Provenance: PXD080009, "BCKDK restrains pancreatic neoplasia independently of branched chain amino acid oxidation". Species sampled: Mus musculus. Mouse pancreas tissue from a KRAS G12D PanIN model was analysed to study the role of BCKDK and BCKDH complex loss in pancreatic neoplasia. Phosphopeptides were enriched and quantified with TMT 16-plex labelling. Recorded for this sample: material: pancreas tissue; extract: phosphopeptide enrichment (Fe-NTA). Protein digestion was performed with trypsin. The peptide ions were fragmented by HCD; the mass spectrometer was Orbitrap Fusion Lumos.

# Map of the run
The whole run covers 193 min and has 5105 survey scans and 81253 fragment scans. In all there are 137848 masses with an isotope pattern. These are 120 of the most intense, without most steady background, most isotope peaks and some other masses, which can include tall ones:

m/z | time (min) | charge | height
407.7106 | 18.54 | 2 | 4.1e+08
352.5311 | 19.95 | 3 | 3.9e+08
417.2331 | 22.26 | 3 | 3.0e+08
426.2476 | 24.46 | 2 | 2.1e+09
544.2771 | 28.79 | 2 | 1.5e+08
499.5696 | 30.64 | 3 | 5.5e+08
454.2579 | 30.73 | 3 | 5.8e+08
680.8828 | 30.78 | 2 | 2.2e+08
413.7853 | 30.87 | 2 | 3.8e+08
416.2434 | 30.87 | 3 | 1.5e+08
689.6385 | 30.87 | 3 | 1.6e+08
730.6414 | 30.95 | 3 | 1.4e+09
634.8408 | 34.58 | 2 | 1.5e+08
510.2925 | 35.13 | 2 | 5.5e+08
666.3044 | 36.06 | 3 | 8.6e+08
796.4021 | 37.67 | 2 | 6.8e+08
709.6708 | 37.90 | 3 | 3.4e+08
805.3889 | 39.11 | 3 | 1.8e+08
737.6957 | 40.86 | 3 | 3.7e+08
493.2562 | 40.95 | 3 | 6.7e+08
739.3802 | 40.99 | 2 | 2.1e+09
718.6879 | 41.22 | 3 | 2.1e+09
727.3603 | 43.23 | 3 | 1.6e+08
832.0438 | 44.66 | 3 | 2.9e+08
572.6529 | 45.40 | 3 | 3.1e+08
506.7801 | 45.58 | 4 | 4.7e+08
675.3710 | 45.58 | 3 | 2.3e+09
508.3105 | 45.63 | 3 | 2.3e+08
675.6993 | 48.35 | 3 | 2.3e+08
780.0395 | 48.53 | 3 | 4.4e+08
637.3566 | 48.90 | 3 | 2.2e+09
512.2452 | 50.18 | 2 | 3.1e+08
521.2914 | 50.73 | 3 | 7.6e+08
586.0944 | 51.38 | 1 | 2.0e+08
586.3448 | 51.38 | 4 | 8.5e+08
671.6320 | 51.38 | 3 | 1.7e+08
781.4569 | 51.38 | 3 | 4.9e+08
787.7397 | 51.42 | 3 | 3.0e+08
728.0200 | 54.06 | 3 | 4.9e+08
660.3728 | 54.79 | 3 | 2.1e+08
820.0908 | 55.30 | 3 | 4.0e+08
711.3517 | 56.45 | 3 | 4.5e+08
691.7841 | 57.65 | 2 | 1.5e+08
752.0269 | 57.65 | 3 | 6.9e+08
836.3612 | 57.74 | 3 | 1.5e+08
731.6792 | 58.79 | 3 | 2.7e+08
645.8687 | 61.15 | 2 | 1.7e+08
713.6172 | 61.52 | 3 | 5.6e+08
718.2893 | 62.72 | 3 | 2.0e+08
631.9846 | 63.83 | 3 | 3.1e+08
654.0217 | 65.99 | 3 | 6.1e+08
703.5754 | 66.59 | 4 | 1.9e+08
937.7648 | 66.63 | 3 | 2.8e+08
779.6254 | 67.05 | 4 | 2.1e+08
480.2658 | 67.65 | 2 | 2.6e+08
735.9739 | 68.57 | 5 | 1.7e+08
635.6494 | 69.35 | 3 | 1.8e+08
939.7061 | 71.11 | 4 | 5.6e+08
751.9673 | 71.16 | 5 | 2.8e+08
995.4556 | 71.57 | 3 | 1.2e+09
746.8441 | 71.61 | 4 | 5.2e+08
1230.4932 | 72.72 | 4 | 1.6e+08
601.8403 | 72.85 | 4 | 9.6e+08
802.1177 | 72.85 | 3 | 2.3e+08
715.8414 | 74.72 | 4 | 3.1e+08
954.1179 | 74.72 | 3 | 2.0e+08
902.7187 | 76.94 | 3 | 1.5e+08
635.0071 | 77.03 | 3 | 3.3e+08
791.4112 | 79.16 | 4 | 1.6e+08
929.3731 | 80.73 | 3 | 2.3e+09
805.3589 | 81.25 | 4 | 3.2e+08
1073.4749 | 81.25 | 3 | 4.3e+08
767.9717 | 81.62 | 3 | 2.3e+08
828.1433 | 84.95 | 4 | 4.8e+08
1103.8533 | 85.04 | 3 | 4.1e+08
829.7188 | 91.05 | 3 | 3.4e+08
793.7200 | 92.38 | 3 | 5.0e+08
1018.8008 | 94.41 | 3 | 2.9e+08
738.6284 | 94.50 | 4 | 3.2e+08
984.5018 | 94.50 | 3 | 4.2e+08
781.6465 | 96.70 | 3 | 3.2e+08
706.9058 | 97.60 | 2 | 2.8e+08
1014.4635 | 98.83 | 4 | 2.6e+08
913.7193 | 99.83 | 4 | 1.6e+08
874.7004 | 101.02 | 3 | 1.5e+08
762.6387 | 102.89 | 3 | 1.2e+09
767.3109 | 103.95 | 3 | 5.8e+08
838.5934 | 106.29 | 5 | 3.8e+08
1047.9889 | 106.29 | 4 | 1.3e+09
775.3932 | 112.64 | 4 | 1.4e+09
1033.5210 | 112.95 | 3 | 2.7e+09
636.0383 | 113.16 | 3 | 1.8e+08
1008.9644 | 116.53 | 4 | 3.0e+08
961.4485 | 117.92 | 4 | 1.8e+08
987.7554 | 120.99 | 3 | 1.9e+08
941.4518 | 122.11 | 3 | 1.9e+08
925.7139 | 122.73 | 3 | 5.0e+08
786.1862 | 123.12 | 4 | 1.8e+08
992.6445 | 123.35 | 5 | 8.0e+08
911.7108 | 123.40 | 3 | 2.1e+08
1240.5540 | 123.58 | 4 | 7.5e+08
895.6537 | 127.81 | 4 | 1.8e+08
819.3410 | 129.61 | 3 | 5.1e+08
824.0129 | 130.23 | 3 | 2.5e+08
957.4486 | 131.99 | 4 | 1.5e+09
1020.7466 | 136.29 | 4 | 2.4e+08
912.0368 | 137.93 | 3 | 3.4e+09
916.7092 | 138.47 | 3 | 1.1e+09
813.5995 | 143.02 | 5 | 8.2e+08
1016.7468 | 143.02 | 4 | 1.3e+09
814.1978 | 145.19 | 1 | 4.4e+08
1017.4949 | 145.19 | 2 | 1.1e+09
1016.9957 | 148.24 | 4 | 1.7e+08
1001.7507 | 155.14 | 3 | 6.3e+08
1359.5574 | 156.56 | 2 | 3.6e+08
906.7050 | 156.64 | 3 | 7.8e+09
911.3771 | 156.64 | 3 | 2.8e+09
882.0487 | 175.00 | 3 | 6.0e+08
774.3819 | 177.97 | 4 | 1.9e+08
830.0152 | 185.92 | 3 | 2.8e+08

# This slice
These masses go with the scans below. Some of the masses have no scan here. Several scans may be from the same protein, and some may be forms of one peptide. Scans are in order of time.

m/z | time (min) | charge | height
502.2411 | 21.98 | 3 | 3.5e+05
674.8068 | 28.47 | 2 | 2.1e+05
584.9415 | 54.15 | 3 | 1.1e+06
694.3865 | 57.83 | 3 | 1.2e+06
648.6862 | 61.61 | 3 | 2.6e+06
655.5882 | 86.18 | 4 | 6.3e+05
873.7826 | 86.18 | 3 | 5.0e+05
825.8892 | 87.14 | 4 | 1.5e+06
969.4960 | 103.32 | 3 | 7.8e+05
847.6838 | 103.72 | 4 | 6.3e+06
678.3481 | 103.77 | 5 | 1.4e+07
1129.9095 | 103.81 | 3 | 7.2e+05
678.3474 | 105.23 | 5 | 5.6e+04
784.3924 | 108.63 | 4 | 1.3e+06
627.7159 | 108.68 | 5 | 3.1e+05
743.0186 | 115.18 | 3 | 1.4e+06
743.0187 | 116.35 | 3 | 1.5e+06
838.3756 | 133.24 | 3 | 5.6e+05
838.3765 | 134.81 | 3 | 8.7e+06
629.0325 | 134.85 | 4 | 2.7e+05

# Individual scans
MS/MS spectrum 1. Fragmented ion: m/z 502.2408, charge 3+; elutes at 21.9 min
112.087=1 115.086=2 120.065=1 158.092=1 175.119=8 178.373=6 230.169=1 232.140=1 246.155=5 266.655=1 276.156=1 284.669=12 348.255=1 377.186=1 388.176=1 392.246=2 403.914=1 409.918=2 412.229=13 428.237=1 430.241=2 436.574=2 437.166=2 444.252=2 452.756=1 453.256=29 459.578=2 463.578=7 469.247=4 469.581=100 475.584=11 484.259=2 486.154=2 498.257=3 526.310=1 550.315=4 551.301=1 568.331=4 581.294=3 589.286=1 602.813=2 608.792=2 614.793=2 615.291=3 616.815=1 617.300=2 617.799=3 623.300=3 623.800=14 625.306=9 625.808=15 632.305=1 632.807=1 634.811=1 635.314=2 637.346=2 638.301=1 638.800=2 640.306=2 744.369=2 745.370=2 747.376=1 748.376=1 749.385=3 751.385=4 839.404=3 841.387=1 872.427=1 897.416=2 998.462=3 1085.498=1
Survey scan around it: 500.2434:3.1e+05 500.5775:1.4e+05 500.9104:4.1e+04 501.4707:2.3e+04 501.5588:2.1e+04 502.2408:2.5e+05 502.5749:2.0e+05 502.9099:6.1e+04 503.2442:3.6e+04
Plausible peptides:
#1 (+304.21)-STGSSDRPS(+79.97)AR [99%]
Identified fragments: 175.119 is y1, 246.155 is y2, 392.246 is b1, 550.315 is b3, 637.346 is b4, 839.404 is b6, 498.257 is b7 2+, 158.092 is y1-NH3, 412.229 is y4-H3PO4, 568.331 is y5-H3PO4, 284.669 is y5-H3PO4 2+, 581.294 is b9-H3PO4 2+, 616.815 is b10-H3PO4 2+, 469.581 is precursor-H3PO4 3+, 112.087 is R-NH3 immonium

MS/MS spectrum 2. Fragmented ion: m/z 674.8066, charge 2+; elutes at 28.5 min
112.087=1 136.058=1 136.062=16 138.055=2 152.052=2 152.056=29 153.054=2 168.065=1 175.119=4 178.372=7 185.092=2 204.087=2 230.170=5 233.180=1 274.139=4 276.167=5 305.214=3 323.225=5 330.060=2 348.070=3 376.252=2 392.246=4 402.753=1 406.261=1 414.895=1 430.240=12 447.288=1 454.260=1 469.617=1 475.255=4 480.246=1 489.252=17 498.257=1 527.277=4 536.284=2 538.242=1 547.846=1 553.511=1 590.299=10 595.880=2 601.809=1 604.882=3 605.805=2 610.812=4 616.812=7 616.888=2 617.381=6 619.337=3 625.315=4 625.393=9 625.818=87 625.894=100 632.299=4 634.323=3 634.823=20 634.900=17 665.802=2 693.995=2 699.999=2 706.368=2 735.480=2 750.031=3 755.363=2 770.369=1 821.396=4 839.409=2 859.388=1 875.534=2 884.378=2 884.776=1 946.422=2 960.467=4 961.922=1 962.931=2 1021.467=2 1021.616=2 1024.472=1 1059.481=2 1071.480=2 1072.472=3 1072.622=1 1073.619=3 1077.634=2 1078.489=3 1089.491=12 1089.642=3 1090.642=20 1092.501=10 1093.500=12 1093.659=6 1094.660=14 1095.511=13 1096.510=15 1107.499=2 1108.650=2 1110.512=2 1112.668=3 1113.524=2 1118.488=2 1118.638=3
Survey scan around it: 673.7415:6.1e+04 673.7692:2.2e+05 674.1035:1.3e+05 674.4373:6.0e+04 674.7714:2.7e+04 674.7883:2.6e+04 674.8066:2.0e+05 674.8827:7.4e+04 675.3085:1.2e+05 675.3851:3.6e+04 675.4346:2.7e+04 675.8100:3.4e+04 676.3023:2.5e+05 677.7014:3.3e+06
Plausible peptides:
#1 (+304.21)-STGS(+79.97)SDRPSA [45%]
#2 (+304.21)-ST(+79.97)GSSDRPSA [20%]
Identified fragments, assuming the first: 274.139 is y3, 430.240 is y4, 632.299 is y6, 392.246 is b1, 538.242 is b7 2+, 859.388 is y9-H3PO4, 619.337 is b4-H3PO4, 706.368 is b5-H3PO4, 821.396 is b6-H3PO4, 489.252 is b7-H3PO4 2+, 625.818 is precursor-H3PO4 2+, 665.802 is precursor-H2O 2+, 112.087 is R-NH3 immonium, 305.214 is tag ion

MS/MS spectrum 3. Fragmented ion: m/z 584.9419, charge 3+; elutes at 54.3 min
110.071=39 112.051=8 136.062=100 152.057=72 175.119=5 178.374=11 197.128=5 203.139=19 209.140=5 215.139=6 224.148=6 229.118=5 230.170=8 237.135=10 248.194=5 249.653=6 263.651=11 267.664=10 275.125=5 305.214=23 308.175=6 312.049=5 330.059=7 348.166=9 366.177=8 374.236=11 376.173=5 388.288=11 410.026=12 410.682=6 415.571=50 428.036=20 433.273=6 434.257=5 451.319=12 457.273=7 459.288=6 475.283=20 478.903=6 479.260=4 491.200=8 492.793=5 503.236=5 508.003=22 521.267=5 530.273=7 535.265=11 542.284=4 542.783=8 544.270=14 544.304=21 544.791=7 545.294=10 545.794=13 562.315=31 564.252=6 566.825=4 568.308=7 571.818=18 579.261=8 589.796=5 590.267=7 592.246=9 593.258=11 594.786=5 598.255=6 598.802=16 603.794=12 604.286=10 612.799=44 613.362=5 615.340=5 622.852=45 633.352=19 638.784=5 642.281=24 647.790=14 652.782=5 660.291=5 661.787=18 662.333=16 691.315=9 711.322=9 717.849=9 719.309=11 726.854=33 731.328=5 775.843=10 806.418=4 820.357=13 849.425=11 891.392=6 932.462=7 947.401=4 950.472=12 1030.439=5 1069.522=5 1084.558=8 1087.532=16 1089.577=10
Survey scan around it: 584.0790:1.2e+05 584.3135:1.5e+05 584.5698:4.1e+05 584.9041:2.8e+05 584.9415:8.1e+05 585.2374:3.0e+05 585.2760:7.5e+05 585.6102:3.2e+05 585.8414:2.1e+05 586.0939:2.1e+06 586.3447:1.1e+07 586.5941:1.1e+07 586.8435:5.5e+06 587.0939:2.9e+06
Plausible peptides:
#1 (+304.21)-S(+79.97)TSATDTHHVELA [90%]
#2 (+304.21)-ST(+79.97)SATDTHHVELA [10%]
Identified fragments, assuming the first: 203.139 is y2, 568.308 is y5, 806.418 is y7, 660.291 is b3, 731.328 is b4, 947.401 is b6, 593.258 is b8 2+, 661.787 is b9 2+, 711.322 is b10 2+, 775.843 is b11 2+, 475.283 is b2-H3PO4, 562.315 is b3-H3PO4, 642.281 is b3-H2O, 633.352 is b4-H3PO4, 849.425 is b6-H3PO4, 950.472 is b7-H3PO4, 1030.439 is b7-H2O, 1087.532 is b8-H3PO4, 544.270 is b8-H3PO4 2+, 612.799 is b9-H3PO4 2+, 652.782 is b9-H2O 2+, 662.333 is b10-H3PO4 2+, 726.854 is b11-H3PO4 2+, 579.261 is precursor-NH3 3+, 348.166 is internal HVE-H2O, 366.177 is internal HVE, 376.173 is internal THH, 479.260 is internal HVEL, 491.200 is internal DTHH, 503.236 is internal HHVE, 110.071 is H immonium, 305.214 is tag ion

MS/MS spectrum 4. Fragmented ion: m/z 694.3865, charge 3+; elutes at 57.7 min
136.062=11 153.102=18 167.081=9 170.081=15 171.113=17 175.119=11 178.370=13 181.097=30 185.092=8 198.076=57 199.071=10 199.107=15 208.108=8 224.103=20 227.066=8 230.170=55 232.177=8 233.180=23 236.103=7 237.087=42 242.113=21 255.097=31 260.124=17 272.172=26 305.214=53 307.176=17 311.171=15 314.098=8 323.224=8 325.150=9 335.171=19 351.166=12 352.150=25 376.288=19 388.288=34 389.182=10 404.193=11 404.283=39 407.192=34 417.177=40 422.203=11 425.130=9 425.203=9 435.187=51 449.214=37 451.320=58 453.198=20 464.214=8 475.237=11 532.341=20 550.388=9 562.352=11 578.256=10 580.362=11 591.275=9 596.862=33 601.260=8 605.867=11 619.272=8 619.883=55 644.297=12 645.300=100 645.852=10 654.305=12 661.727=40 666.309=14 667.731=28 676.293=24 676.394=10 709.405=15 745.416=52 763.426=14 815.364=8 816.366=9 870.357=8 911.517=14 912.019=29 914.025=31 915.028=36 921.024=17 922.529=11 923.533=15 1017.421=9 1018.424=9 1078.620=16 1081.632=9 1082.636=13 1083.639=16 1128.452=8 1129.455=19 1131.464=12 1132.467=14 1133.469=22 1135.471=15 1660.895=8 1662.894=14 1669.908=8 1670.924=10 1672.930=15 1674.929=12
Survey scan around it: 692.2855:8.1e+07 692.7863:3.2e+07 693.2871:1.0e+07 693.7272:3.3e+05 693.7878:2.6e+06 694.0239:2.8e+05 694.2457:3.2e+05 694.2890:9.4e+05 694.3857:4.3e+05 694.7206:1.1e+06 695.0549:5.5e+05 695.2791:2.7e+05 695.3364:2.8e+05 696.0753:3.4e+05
Plausible peptides:
#1 (+304.21)-VQSGS(+79.97)PK(+304.21)EEK(+304.21) [95%]
Identified fragments: 451.320 is y1, 580.362 is y2, 709.405 is y3, 619.883 is y5 2+, 404.283 is b1, 532.341 is b2, 676.394 is b4, 562.352 is y2-H2O, 745.416 is b5-H3PO4, 376.288 is a1, 661.727 is precursor-H3PO4 3+, 305.214 is tag ion

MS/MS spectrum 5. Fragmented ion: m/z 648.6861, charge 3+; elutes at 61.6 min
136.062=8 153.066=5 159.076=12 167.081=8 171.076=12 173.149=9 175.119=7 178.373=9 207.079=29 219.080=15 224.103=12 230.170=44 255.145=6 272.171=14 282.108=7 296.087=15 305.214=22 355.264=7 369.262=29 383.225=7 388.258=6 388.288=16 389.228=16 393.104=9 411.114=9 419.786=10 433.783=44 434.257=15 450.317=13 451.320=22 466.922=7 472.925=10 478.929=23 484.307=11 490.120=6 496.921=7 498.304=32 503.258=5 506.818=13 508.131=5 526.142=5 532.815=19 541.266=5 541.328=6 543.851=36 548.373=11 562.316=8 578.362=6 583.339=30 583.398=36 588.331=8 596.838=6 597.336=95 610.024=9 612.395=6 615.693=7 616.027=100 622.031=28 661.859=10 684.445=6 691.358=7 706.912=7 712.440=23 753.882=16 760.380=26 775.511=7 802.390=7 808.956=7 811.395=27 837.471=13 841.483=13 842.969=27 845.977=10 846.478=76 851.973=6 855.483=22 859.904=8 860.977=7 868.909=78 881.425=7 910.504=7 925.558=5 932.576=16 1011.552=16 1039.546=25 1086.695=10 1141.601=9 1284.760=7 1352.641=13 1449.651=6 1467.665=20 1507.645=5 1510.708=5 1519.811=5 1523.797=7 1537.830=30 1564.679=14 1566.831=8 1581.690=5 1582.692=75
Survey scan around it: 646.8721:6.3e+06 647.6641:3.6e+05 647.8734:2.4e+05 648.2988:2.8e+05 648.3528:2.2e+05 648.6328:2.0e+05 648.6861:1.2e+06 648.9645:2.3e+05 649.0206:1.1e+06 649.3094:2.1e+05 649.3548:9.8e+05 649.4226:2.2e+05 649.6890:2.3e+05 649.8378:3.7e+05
Plausible peptides:
#1 (+304.21)-EQES(+79.97)PTLAK(+304.21)PR [90%]
Identified fragments: 175.119 is y1, 272.171 is y2, 775.511 is y4, 388.258 is y4 2+, 1086.695 is y7, 543.851 is y7 2+, 434.257 is b1, 562.316 is b2, 691.358 is b3, 255.145 is y2-NH3, 578.362 is y8-H3PO4 2+, 1284.760 is y9-H3PO4, 706.912 is y10-H3PO4 2+, 760.380 is b4-H3PO4, 616.027 is precursor-H3PO4 3+, 305.214 is tag ion

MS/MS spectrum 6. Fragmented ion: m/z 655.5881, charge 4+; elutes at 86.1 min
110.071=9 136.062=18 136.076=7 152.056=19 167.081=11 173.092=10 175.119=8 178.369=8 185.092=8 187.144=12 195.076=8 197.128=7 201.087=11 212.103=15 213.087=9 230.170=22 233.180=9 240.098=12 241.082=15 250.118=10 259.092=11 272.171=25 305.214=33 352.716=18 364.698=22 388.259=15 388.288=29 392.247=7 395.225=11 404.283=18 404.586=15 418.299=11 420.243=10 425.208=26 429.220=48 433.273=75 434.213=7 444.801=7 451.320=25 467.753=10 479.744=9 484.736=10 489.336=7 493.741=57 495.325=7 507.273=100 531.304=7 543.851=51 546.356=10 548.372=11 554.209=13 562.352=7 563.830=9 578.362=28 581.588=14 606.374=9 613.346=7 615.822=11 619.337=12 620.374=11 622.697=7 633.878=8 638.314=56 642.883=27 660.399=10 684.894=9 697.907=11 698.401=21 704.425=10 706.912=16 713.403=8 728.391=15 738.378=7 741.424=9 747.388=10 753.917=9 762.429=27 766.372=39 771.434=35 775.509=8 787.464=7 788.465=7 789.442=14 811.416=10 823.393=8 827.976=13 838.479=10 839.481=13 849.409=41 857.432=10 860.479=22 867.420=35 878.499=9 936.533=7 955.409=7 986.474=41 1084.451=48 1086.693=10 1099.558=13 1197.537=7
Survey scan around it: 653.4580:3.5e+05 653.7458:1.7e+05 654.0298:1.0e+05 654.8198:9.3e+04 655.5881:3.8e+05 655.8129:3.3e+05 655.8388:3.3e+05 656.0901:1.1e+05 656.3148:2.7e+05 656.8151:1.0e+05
Relative to scan 5, this peptide measures about 675.29 Da heavier. Shared peaks include that scan's y1, y2, y4, y4 2+, y7 and y7 2+.
Plausible peptides:
#1 (+304.21)-SDMQTIEQES(+79.97)PTLAK(+304.21)PR [99%]
Identified fragments: 175.119 is y1, 272.171 is y2, 775.509 is y4, 388.259 is y4 2+, 444.801 is y5 2+, 495.325 is y6 2+, 1086.693 is y7, 543.851 is y7 2+, 392.247 is b1, 507.273 is b2, 638.314 is b3, 766.372 is b4, 867.420 is b5, 578.362 is y8-H3PO4 2+, 642.883 is y9-H3PO4 2+, 706.912 is y10-H3PO4 2+, 747.388 is y10-NH3 2+, 771.434 is y11-H3PO4 2+, 811.416 is y11-H2O 2+, 827.976 is y12-H3PO4 2+, 878.499 is y13-H3PO4 2+, 849.409 is b5-H2O, 738.378 is a4, 305.214 is tag ion

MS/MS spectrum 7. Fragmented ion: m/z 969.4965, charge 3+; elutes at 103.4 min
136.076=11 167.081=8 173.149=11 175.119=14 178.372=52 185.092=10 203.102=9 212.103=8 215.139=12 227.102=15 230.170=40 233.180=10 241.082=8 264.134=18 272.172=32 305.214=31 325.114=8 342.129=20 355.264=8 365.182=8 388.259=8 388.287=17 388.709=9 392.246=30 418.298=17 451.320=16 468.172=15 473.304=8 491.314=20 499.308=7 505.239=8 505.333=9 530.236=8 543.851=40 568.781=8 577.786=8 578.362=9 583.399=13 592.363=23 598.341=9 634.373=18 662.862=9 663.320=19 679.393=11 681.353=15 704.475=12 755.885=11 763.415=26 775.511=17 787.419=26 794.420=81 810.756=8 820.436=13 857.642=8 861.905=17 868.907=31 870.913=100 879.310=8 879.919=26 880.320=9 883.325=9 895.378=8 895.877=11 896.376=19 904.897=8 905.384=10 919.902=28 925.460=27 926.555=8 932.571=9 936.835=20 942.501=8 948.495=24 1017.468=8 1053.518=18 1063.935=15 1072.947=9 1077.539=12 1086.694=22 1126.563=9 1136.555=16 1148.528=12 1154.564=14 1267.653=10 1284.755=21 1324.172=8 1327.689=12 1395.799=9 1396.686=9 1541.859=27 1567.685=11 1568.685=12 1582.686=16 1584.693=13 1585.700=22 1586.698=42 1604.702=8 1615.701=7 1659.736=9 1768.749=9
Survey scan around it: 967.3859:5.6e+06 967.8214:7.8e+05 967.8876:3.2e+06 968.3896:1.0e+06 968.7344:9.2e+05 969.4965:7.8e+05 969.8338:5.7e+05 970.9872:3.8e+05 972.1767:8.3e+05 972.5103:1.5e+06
Compared with scan 6, the neutral mass is about 287.14 Da heavier. Recurring here: scan 6's b1, y1, y2, y4, y4 2+, y7 and y7 2+. Moved by the same mass: that scan's b2 to 794.420 (b5 here), b3 to 925.460 (b6 here), b4 to 1053.518 (b7 here), b5 to 1154.564 (b8 here).
Plausible peptides:
#1 (+304.21)-SVTSDMQTIEQES(+79.97)PTLAK(+304.21)PR [99%]
Identified fragments: 175.119 is y1, 272.172 is y2, 704.475 is y3, 775.511 is y4, 388.259 is y4 2+, 1086.694 is y7, 543.851 is y7 2+, 392.246 is b1, 491.314 is b2, 592.363 is b3, 679.393 is b4, 794.420 is b5, 925.460 is b6, 1053.518 is b7, 1154.564 is b8, 1267.653 is b9, 1396.686 is b10, 578.362 is y8-H3PO4 2+, 1284.755 is y9-H3PO4, 1541.859 is y11-H3PO4, 473.304 is b2-H2O, 1136.555 is b8-H2O, 936.835 is precursor-H3PO4 3+, 305.214 is tag ion

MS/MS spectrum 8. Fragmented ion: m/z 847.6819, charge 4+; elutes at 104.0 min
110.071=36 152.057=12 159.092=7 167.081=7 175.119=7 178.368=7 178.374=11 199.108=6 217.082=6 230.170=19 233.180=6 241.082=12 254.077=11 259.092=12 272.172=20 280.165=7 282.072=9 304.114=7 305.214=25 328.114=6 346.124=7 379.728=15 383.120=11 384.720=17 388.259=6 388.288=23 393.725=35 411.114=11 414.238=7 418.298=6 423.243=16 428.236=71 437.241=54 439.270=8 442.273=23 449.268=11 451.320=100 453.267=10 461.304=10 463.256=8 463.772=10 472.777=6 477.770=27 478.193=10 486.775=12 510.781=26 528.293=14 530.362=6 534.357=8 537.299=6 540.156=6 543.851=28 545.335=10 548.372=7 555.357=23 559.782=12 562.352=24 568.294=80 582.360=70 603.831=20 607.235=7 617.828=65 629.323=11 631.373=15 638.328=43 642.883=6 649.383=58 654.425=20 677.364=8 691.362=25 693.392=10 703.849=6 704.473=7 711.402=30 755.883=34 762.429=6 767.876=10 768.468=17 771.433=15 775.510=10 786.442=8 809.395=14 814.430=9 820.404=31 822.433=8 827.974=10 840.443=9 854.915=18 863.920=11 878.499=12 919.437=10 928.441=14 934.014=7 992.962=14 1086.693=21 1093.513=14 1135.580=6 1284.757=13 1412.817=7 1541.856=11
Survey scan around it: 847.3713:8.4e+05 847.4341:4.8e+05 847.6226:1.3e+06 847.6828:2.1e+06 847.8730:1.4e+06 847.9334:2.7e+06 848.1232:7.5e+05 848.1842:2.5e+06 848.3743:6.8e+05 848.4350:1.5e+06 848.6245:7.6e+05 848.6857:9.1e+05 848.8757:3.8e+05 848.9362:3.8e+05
Against scan 7, the neutral mass is about 481.23 Da heavier. Recurring here: that scan's y1, y2, y3, y4, y4 2+, y7 and y7 2+.
Plausible peptides:
#1 (+304.21)-SGISHSVTSDMQTIEQES(+79.97)PTLAK(+304.21)PR [99%]
Identified fragments: 175.119 is y1, 272.172 is y2, 704.473 is y3, 775.510 is y4, 388.259 is y4 2+, 1086.693 is y7, 543.851 is y7 2+, 449.268 is b2, 562.352 is b3, 649.383 is b4, 786.442 is b5, 393.725 is b5 2+, 437.241 is b6 2+, 486.775 is b7 2+, 537.299 is b8 2+, 638.328 is b10 2+, 703.849 is b11 2+, 767.876 is b12 2+, 1284.757 is y9-H3PO4, 642.883 is y9-H3PO4 2+, 1412.817 is y10-H3PO4, 1541.856 is y11-H3PO4, 771.433 is y11-H3PO4 2+, 827.974 is y12-H3PO4 2+, 878.499 is y13-H3PO4 2+, 631.373 is b4-H2O, 384.720 is b5-H2O 2+, 428.236 is b6-H2O 2+, 477.770 is b7-H2O 2+, 528.293 is b8-H2O 2+, 629.323 is b10-H2O 2+, 809.395 is b13-H2O 2+, 534.357 is a3, 304.114 is internal TSD, 110.071 is H immonium, 305.214 is tag ion

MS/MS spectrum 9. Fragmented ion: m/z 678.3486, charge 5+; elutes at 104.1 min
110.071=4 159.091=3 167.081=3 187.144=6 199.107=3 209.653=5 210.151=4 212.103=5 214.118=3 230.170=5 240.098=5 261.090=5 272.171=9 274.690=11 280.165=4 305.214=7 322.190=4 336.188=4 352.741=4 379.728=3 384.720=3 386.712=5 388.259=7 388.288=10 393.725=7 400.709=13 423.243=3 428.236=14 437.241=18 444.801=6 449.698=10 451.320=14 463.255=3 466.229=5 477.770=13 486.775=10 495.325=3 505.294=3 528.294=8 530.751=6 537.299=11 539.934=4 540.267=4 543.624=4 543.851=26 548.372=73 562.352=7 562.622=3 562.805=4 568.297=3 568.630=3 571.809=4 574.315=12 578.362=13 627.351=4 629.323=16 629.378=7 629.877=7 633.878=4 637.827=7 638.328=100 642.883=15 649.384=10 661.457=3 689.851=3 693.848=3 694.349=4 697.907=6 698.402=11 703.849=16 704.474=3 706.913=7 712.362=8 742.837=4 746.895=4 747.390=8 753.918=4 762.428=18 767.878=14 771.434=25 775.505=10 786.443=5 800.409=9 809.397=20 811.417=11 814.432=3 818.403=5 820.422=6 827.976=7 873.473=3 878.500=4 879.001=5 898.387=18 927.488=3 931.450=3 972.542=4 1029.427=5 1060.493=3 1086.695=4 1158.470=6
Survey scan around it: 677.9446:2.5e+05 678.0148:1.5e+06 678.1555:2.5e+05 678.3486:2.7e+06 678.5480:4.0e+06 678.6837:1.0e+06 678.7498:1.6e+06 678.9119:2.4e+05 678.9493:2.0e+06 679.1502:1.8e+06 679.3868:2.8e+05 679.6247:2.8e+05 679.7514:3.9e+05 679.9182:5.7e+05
Same neutral mass as scan 8, in a different charge state and at about the same time. Recurring here: scan 8's b11 2+, b12 2+, y2, y3, y4, y4 2+, y7 and y7 2+.
Plausible peptides:
#1 (+304.21)-SGISHSVTSDMQTIEQES(+79.97)PTLAK(+304.21)PR [99%]
Identified fragments: 272.171 is y2, 704.474 is y3, 352.741 is y3 2+, 775.505 is y4, 388.259 is y4 2+, 444.801 is y5 2+, 495.325 is y6 2+, 1086.695 is y7, 543.851 is y7 2+, 627.351 is y8 2+, 820.422 is y11 2+, 927.488 is y13 2+, 562.352 is b3, 649.384 is b4, 786.443 is b5, 393.725 is b5 2+, 873.473 is b6, 437.241 is b6 2+, 972.542 is b7, 486.775 is b7 2+, 537.299 is b8 2+, 638.328 is b10 2+, 703.849 is b11 2+, 767.878 is b12 2+, 818.403 is b13 2+, 578.362 is y8-H3PO4 2+, 642.883 is y9-H3PO4 2+, 706.913 is y10-H3PO4 2+, 746.895 is y10-H2O 2+, 747.390 is y10-NH3 2+, 771.434 is y11-H3PO4 2+, 811.417 is y11-H2O 2+, 827.976 is y12-H3PO4 2+, 878.500 is y13-H3PO4 2+, 384.720 is b5-H2O 2+, 428.236 is b6-H2O 2+, 477.770 is b7-H2O 2+, 528.294 is b8-H2O 2+, 571.809 is b9-H2O 2+, 629.323 is b10-H2O 2+, 809.397 is b13-H2O 2+, 199.107 is internal PT, 110.071 is H immonium, 305.214 is tag ion, 879.001 is y13-H3PO4 2+ 13C

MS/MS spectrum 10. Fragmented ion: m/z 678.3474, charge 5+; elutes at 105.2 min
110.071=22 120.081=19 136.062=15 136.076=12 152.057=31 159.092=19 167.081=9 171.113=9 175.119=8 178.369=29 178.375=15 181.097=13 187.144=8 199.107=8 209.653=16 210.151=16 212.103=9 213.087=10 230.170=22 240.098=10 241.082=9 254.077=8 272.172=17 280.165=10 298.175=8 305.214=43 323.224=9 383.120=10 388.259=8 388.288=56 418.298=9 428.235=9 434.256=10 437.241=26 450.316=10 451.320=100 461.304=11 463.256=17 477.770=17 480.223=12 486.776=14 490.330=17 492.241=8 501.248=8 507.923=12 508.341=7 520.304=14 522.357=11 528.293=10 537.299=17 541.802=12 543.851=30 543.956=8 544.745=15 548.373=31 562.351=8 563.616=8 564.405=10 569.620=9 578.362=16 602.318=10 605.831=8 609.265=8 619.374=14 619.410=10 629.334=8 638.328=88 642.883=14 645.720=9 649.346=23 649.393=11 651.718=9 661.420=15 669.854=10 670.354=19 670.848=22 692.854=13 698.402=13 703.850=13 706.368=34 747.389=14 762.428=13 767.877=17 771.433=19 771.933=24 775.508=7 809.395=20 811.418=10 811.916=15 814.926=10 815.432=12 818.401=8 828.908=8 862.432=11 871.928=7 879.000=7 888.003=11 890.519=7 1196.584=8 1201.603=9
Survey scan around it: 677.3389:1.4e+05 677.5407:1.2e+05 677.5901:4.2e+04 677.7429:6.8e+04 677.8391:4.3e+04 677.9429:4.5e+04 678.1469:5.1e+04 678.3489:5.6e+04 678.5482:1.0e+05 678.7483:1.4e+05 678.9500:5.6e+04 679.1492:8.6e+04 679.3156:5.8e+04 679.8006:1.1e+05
The same neutral mass as scan 8, at another charge. The peaks in common include scan 8's b10 2+, b11 2+, b12 2+, y1, y2, y4, y4 2+ and y7 2+.
Plausible peptides:
#1 (+304.21)-SGISHSVTSDMQTIEQES(+79.97)PTLAK(+304.21)PR [98%]
Identified fragments: 175.119 is y1, 272.172 is y2, 775.508 is y4, 388.259 is y4 2+, 543.851 is y7 2+, 562.351 is b3, 437.241 is b6 2+, 486.776 is b7 2+, 537.299 is b8 2+, 638.328 is b10 2+, 703.850 is b11 2+, 767.877 is b12 2+, 818.401 is b13 2+, 578.362 is y8-H3PO4 2+, 642.883 is y9-H3PO4 2+, 747.389 is y10-NH3 2+, 771.433 is y11-H3PO4 2+, 811.418 is y11-H2O 2+, 811.916 is y11-NH3 2+, 428.235 is b6-H2O 2+, 477.770 is b7-H2O 2+, 528.293 is b8-H2O 2+, 809.395 is b13-H2O 2+, 110.071 is H immonium, 305.214 is tag ion, 771.933 is y11-H3PO4 2+ 13C

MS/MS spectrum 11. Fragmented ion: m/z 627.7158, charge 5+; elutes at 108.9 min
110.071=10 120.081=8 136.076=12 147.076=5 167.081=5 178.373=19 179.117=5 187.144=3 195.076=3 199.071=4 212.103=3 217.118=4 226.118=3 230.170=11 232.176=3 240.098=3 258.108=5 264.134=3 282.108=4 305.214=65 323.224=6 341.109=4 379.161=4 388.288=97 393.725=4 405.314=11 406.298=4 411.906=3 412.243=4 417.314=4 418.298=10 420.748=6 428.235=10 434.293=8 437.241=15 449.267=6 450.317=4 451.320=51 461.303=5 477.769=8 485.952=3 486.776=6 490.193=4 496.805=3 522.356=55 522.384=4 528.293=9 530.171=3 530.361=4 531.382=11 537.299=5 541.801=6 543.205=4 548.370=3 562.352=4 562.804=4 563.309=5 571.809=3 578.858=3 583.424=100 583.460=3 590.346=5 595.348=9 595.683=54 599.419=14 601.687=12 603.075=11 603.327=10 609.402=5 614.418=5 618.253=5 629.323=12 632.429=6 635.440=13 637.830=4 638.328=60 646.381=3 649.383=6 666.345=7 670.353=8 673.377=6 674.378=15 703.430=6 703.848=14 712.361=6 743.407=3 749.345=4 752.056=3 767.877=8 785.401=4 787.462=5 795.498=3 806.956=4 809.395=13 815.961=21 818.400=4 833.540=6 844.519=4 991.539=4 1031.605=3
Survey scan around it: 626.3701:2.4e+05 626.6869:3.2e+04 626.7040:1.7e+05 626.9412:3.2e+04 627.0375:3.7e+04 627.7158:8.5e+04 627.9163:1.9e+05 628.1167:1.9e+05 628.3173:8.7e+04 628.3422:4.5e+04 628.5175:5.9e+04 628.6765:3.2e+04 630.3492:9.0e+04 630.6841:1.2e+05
Relative to scan 8, the neutral mass is about 253.16 Da lighter. The peaks in common include that scan's b4, b5 2+, b6 2+, b7 2+, b8 2+, b10 2+, b11 2+ and b12 2+. Shifted by that mass: that scan's y3 to 451.320 (y1 here), y4 to 522.356 (y2 here), y7 to 833.540 (y5 here).
Plausible peptides:
#1 (+304.21)-SGISHSVTSDMQTIEQES(+79.97)PTLAK(+304.21) [90%]
#2 (+304.21)-SGISHSVTSDMQT(+79.97)IEQESPTLAK(+304.21) [5%]
Identified fragments, assuming the first: 451.320 is y1, 522.356 is y2, 635.440 is y3, 833.540 is y5, 629.323 is y8 2+, 449.267 is b2, 562.352 is b3, 649.383 is b4, 393.725 is b5 2+, 437.241 is b6 2+, 486.776 is b7 2+, 537.299 is b8 2+, 638.328 is b10 2+, 703.848 is b11 2+, 767.877 is b12 2+, 818.400 is b13 2+, 434.293 is y1-NH3, 1031.605 is y7-H3PO4, 428.235 is b6-H2O 2+, 477.769 is b7-H2O 2+, 528.293 is b8-H2O 2+, 571.809 is b9-H2O 2+, 809.395 is b13-H2O 2+, 110.071 is H immonium, 305.214 is tag ion

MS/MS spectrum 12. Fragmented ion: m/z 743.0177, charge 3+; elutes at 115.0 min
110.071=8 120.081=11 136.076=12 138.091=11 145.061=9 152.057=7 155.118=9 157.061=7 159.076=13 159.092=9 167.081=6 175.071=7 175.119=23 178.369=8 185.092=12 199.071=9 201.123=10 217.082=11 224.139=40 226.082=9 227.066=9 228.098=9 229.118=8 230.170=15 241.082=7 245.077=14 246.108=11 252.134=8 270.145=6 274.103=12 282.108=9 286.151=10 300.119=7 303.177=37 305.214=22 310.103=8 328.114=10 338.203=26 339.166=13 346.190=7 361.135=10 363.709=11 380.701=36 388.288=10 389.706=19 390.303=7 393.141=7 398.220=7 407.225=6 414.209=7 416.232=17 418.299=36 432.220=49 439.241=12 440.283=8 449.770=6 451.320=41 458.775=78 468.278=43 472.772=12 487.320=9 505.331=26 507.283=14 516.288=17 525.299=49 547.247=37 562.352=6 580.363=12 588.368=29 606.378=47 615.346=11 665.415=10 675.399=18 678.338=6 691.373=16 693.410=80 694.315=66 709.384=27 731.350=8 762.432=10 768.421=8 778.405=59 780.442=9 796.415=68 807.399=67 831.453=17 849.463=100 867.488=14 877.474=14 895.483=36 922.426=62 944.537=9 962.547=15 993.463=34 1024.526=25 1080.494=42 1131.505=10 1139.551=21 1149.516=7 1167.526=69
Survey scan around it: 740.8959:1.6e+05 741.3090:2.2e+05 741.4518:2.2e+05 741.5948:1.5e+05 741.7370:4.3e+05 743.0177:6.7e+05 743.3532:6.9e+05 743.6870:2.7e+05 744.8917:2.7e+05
Plausible peptides:
#1 (+304.21)-LSTSSS(+79.97)ISSADLFDEQR [85%]
#2 (+304.21)-LSTSS(+79.97)SISSADLFDEQR [5%]
#3 (+304.21)-LSTSSSIS(+79.97)SADLFDEQR [5%]
Identified fragments, assuming the first: 175.119 is y1, 303.177 is y2, 432.220 is y3, 547.247 is y4, 694.315 is y5, 807.399 is y6, 922.426 is y7, 993.463 is y8, 1080.494 is y9, 1167.526 is y10, 418.299 is b1, 505.331 is b2, 606.378 is b3, 693.410 is b4, 780.442 is b5, 286.151 is y2-NH3, 414.209 is y3-H2O, 1149.516 is y10-H2O, 487.320 is b2-H2O, 588.368 is b3-H2O, 675.399 is b4-H2O, 762.432 is b5-H2O, 849.463 is b6-H3PO4, 962.547 is b7-H3PO4, 390.303 is a1, 665.415 is a4, 157.061 is internal SS-H2O, 159.076 is internal SA, 175.071 is internal SS, 201.123 is internal IS, 217.082 is internal DE-CO, 227.066 is internal DE-H2O, 228.098 is internal SSA-H2O, 229.118 is internal DL, 245.077 is internal DE, 246.108 is internal SSA, 274.103 is internal SAD, 361.135 is internal SSAD, 120.081 is F immonium, 305.214 is tag ion

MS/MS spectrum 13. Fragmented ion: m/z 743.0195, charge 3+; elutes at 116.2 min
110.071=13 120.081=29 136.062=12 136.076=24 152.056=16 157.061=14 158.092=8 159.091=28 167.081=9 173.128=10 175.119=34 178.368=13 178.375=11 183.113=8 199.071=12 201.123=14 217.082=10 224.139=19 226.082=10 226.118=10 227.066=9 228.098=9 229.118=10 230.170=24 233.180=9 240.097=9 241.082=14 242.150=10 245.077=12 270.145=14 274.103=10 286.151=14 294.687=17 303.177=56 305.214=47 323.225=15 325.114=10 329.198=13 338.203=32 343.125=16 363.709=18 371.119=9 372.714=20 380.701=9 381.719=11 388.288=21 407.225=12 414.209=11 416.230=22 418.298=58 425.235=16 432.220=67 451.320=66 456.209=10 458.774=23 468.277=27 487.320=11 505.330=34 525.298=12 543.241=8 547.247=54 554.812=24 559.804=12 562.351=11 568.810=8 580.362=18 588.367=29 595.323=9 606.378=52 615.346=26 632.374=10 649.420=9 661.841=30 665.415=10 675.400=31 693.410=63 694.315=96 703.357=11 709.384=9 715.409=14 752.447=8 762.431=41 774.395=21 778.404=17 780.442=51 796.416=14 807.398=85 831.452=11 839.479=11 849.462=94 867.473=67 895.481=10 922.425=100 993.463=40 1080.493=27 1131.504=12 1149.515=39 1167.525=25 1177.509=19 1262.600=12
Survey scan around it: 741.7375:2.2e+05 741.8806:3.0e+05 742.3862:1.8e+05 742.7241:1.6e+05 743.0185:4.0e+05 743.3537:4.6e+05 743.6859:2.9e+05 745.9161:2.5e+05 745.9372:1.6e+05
The same precursor as scan 12. A modification may sit on another residue here, which would move the fragments between the two sites. The peaks in common include scan 12's y2, y3, y4, y5, y6, y7, y8 and y9.
Plausible peptides:
#1 (+304.21)-LSTSSSIS(+79.97)SADLFDEQR [85%]
#2 (+304.21)-LSTSSS(+79.97)ISSADLFDEQR [5%]
Identified fragments, assuming the first: 175.119 is y1, 303.177 is y2, 432.220 is y3, 547.247 is y4, 694.315 is y5, 807.398 is y6, 922.425 is y7, 993.463 is y8, 1080.493 is y9, 418.298 is b1, 505.330 is b2, 606.378 is b3, 693.410 is b4, 780.442 is b5, 867.473 is b6, 158.092 is y1-NH3, 286.151 is y2-NH3, 414.209 is y3-H2O, 1149.515 is y10-H3PO4, 1262.600 is y11-H3PO4, 487.320 is b2-H2O, 588.367 is b3-H2O, 675.400 is b4-H2O, 762.431 is b5-H2O, 849.462 is b6-H2O, 665.415 is a4, 752.447 is a5, 839.479 is a6, 173.128 is internal SI-CO, 183.113 is internal SI-H2O, 201.123 is internal SI, 217.082 is internal DE-CO, 227.066 is internal DE-H2O, 229.118 is internal DL, 245.077 is internal DE, 274.103 is internal SAD, 120.081 is F immonium, 305.214 is tag ion

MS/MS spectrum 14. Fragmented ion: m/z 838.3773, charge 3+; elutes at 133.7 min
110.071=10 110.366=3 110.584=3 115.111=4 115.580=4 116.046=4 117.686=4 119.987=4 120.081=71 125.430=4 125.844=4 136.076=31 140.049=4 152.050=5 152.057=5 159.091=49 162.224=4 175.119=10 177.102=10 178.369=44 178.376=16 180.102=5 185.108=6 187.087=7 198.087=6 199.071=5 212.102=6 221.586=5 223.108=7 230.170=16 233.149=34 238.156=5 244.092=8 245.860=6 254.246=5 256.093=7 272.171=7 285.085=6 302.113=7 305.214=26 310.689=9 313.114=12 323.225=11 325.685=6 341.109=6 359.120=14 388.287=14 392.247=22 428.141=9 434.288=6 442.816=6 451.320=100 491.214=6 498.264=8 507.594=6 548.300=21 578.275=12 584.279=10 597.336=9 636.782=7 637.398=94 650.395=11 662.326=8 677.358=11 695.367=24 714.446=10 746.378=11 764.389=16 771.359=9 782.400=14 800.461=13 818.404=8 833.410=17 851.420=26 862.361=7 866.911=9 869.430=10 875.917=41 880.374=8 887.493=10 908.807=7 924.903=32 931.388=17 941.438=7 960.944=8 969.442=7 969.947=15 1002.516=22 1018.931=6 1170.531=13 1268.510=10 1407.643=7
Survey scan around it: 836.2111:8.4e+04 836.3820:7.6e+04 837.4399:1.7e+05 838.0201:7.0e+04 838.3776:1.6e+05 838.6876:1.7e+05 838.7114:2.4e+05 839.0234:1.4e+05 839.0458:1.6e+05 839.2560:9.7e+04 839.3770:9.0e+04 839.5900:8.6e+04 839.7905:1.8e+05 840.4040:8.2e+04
Plausible peptides:
#1 (+304.21)-SSS(+79.97)FSSWDDGADSYWK(+304.21) [60%]
#2 (+304.21)-SS(+79.97)SFSSWDDGADSYWK(+304.21) [30%]
Identified fragments, assuming the first: 451.320 is y1, 637.398 is y2, 800.461 is y3, 887.493 is y4, 1002.516 is y5, 392.247 is b1, 880.374 is b5, 1268.510 is b8, 434.288 is y1-NH3, 310.689 is y2-NH3 2+, 548.300 is b3-H3PO4, 695.367 is b4-H3PO4, 782.400 is b5-H3PO4, 862.361 is b5-H2O, 869.430 is b6-H3PO4, 1170.531 is b8-H3PO4, 244.092 is internal DGA, 302.113 is internal WD, 359.120 is internal DDGA, 120.081 is F immonium, 136.076 is Y immonium, 159.091 is W immonium, 305.214 is tag ion

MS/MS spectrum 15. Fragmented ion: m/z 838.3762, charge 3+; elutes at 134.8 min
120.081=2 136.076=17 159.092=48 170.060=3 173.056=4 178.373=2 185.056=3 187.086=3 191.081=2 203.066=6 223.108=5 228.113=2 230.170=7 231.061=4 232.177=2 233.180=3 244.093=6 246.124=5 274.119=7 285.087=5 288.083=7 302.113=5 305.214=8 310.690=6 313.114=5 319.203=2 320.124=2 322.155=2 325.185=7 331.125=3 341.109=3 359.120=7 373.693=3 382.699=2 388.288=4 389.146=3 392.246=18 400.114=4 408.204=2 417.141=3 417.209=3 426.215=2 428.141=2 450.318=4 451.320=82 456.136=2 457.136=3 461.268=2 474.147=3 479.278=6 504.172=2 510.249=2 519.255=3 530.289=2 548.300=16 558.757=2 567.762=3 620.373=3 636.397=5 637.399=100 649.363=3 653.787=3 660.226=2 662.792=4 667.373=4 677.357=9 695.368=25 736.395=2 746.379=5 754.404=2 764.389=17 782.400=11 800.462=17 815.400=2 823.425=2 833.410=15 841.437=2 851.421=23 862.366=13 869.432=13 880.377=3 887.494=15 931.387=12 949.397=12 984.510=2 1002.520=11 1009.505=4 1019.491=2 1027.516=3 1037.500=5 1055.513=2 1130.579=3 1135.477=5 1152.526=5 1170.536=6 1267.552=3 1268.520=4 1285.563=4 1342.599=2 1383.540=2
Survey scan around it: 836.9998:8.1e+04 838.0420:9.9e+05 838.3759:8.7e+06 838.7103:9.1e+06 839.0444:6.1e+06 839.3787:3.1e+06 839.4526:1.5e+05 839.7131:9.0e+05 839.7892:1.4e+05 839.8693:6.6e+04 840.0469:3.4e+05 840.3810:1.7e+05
Plausible peptides:
#1 (+304.21)-SSS(+79.97)FSSWDDGADSYWK(+304.21) [95%]
Identified fragments: 451.320 is y1, 637.399 is y2, 319.203 is y2 2+, 800.462 is y3, 887.494 is y4, 1002.520 is y5, 1130.579 is y7, 392.246 is b1, 479.278 is b2, 880.377 is b5, 1268.520 is b8, 1383.540 is b9, 620.373 is y2-NH3, 310.690 is y2-NH3 2+, 984.510 is y5-H2O, 461.268 is b2-H2O, 548.300 is b3-H3PO4, 695.368 is b4-H3PO4, 782.400 is b5-H3PO4, 862.366 is b5-H2O, 869.432 is b6-H3PO4, 949.397 is b6-H2O, 1055.513 is b7-H3PO4, 1135.477 is b7-H2O, 1170.536 is b8-H3PO4, 1285.563 is b9-H3PO4, 173.056 is internal DG, 185.056 is internal DS-H2O, 203.066 is internal DS, 231.061 is internal DD, 244.093 is internal DGA, 246.124 is internal SW-CO, 274.119 is internal SW, 288.083 is internal DDG, 302.113 is internal WD, 331.125 is internal GADS, 359.120 is internal DDGA, 389.146 is internal SWD, 417.141 is internal WDD, 504.172 is internal SWDD, 120.081 is F immonium, 136.076 is Y immonium, 159.092 is W immonium, 305.214 is tag ion

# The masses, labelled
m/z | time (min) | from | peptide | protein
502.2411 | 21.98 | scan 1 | (+304.21)-STGSSDRPS(+79.97)AR | Arfgap3
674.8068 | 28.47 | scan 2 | (+304.21)-STGS(+79.97)SDRPSA (only a guess) | Arfgap3, if the peptide is right
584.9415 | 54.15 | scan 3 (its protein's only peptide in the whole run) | (+304.21)-S(+79.97)TSATDTHHVELA (site uncertain) | Bckdk (rests on one peptide)
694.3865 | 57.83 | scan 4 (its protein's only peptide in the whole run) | (+304.21)-VQSGS(+79.97)PK(+304.21)EEK(+304.21) | Dync2i1 (rests on one peptide)
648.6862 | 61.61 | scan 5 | (+304.21)-EQES(+79.97)PTLAK(+304.21)PR | Arfgap3
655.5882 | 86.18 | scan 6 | (+304.21)-SDMQTIEQES(+79.97)PTLAK(+304.21)PR | Arfgap3
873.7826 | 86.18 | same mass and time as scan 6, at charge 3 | (+304.21)-SDMQTIEQES(+79.97)PTLAK(+304.21)PR | Arfgap3
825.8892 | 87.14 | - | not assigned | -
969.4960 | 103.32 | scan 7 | (+304.21)-SVTSDMQTIEQES(+79.97)PTLAK(+304.21)PR | Arfgap3
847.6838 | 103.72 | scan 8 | (+304.21)-SGISHSVTSDMQTIEQES(+79.97)PTLAK(+304.21)PR | Arfgap3
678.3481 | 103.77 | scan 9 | (+304.21)-SGISHSVTSDMQTIEQES(+79.97)PTLAK(+304.21)PR | Arfgap3
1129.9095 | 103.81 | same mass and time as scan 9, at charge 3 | (+304.21)-SGISHSVTSDMQTIEQES(+79.97)PTLAK(+304.21)PR | Arfgap3
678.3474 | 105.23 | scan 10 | (+304.21)-SGISHSVTSDMQTIEQES(+79.97)PTLAK(+304.21)PR | Arfgap3
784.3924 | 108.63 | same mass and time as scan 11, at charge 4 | (+304.21)-SGISHSVTSDMQTIEQES(+79.97)PTLAK(+304.21) (site uncertain) | Arfgap3
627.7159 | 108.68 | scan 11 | (+304.21)-SGISHSVTSDMQTIEQES(+79.97)PTLAK(+304.21) (site uncertain) | Arfgap3
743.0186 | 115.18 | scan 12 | (+304.21)-LSTSSS(+79.97)ISSADLFDEQR (site uncertain) | Arfgap3
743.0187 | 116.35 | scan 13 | (+304.21)-LSTSSSIS(+79.97)SADLFDEQR (site uncertain) | Arfgap3
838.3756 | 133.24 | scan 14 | (+304.21)-SSS(+79.97)FSSWDDGADSYWK(+304.21) (site uncertain) | Arfgap3
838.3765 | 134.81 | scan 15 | (+304.21)-SSS(+79.97)FSSWDDGADSYWK(+304.21) | Arfgap3
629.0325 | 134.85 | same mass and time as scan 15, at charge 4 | (+304.21)-SSS(+79.97)FSSWDDGADSYWK(+304.21) | Arfgap3

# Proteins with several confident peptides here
- Scans 1, 5, 6, 7, 8, 9, 10, 11, 12, 13, 14 and 15: 8 peptides of ADP-ribosylation factor GTPase-activating protein 3 (Arfgap3, Q9D8S3). These scans cover residues 314-338, 372-387, 400-410 and 457-473 of its 523 residues. Scan 2 may belong here too.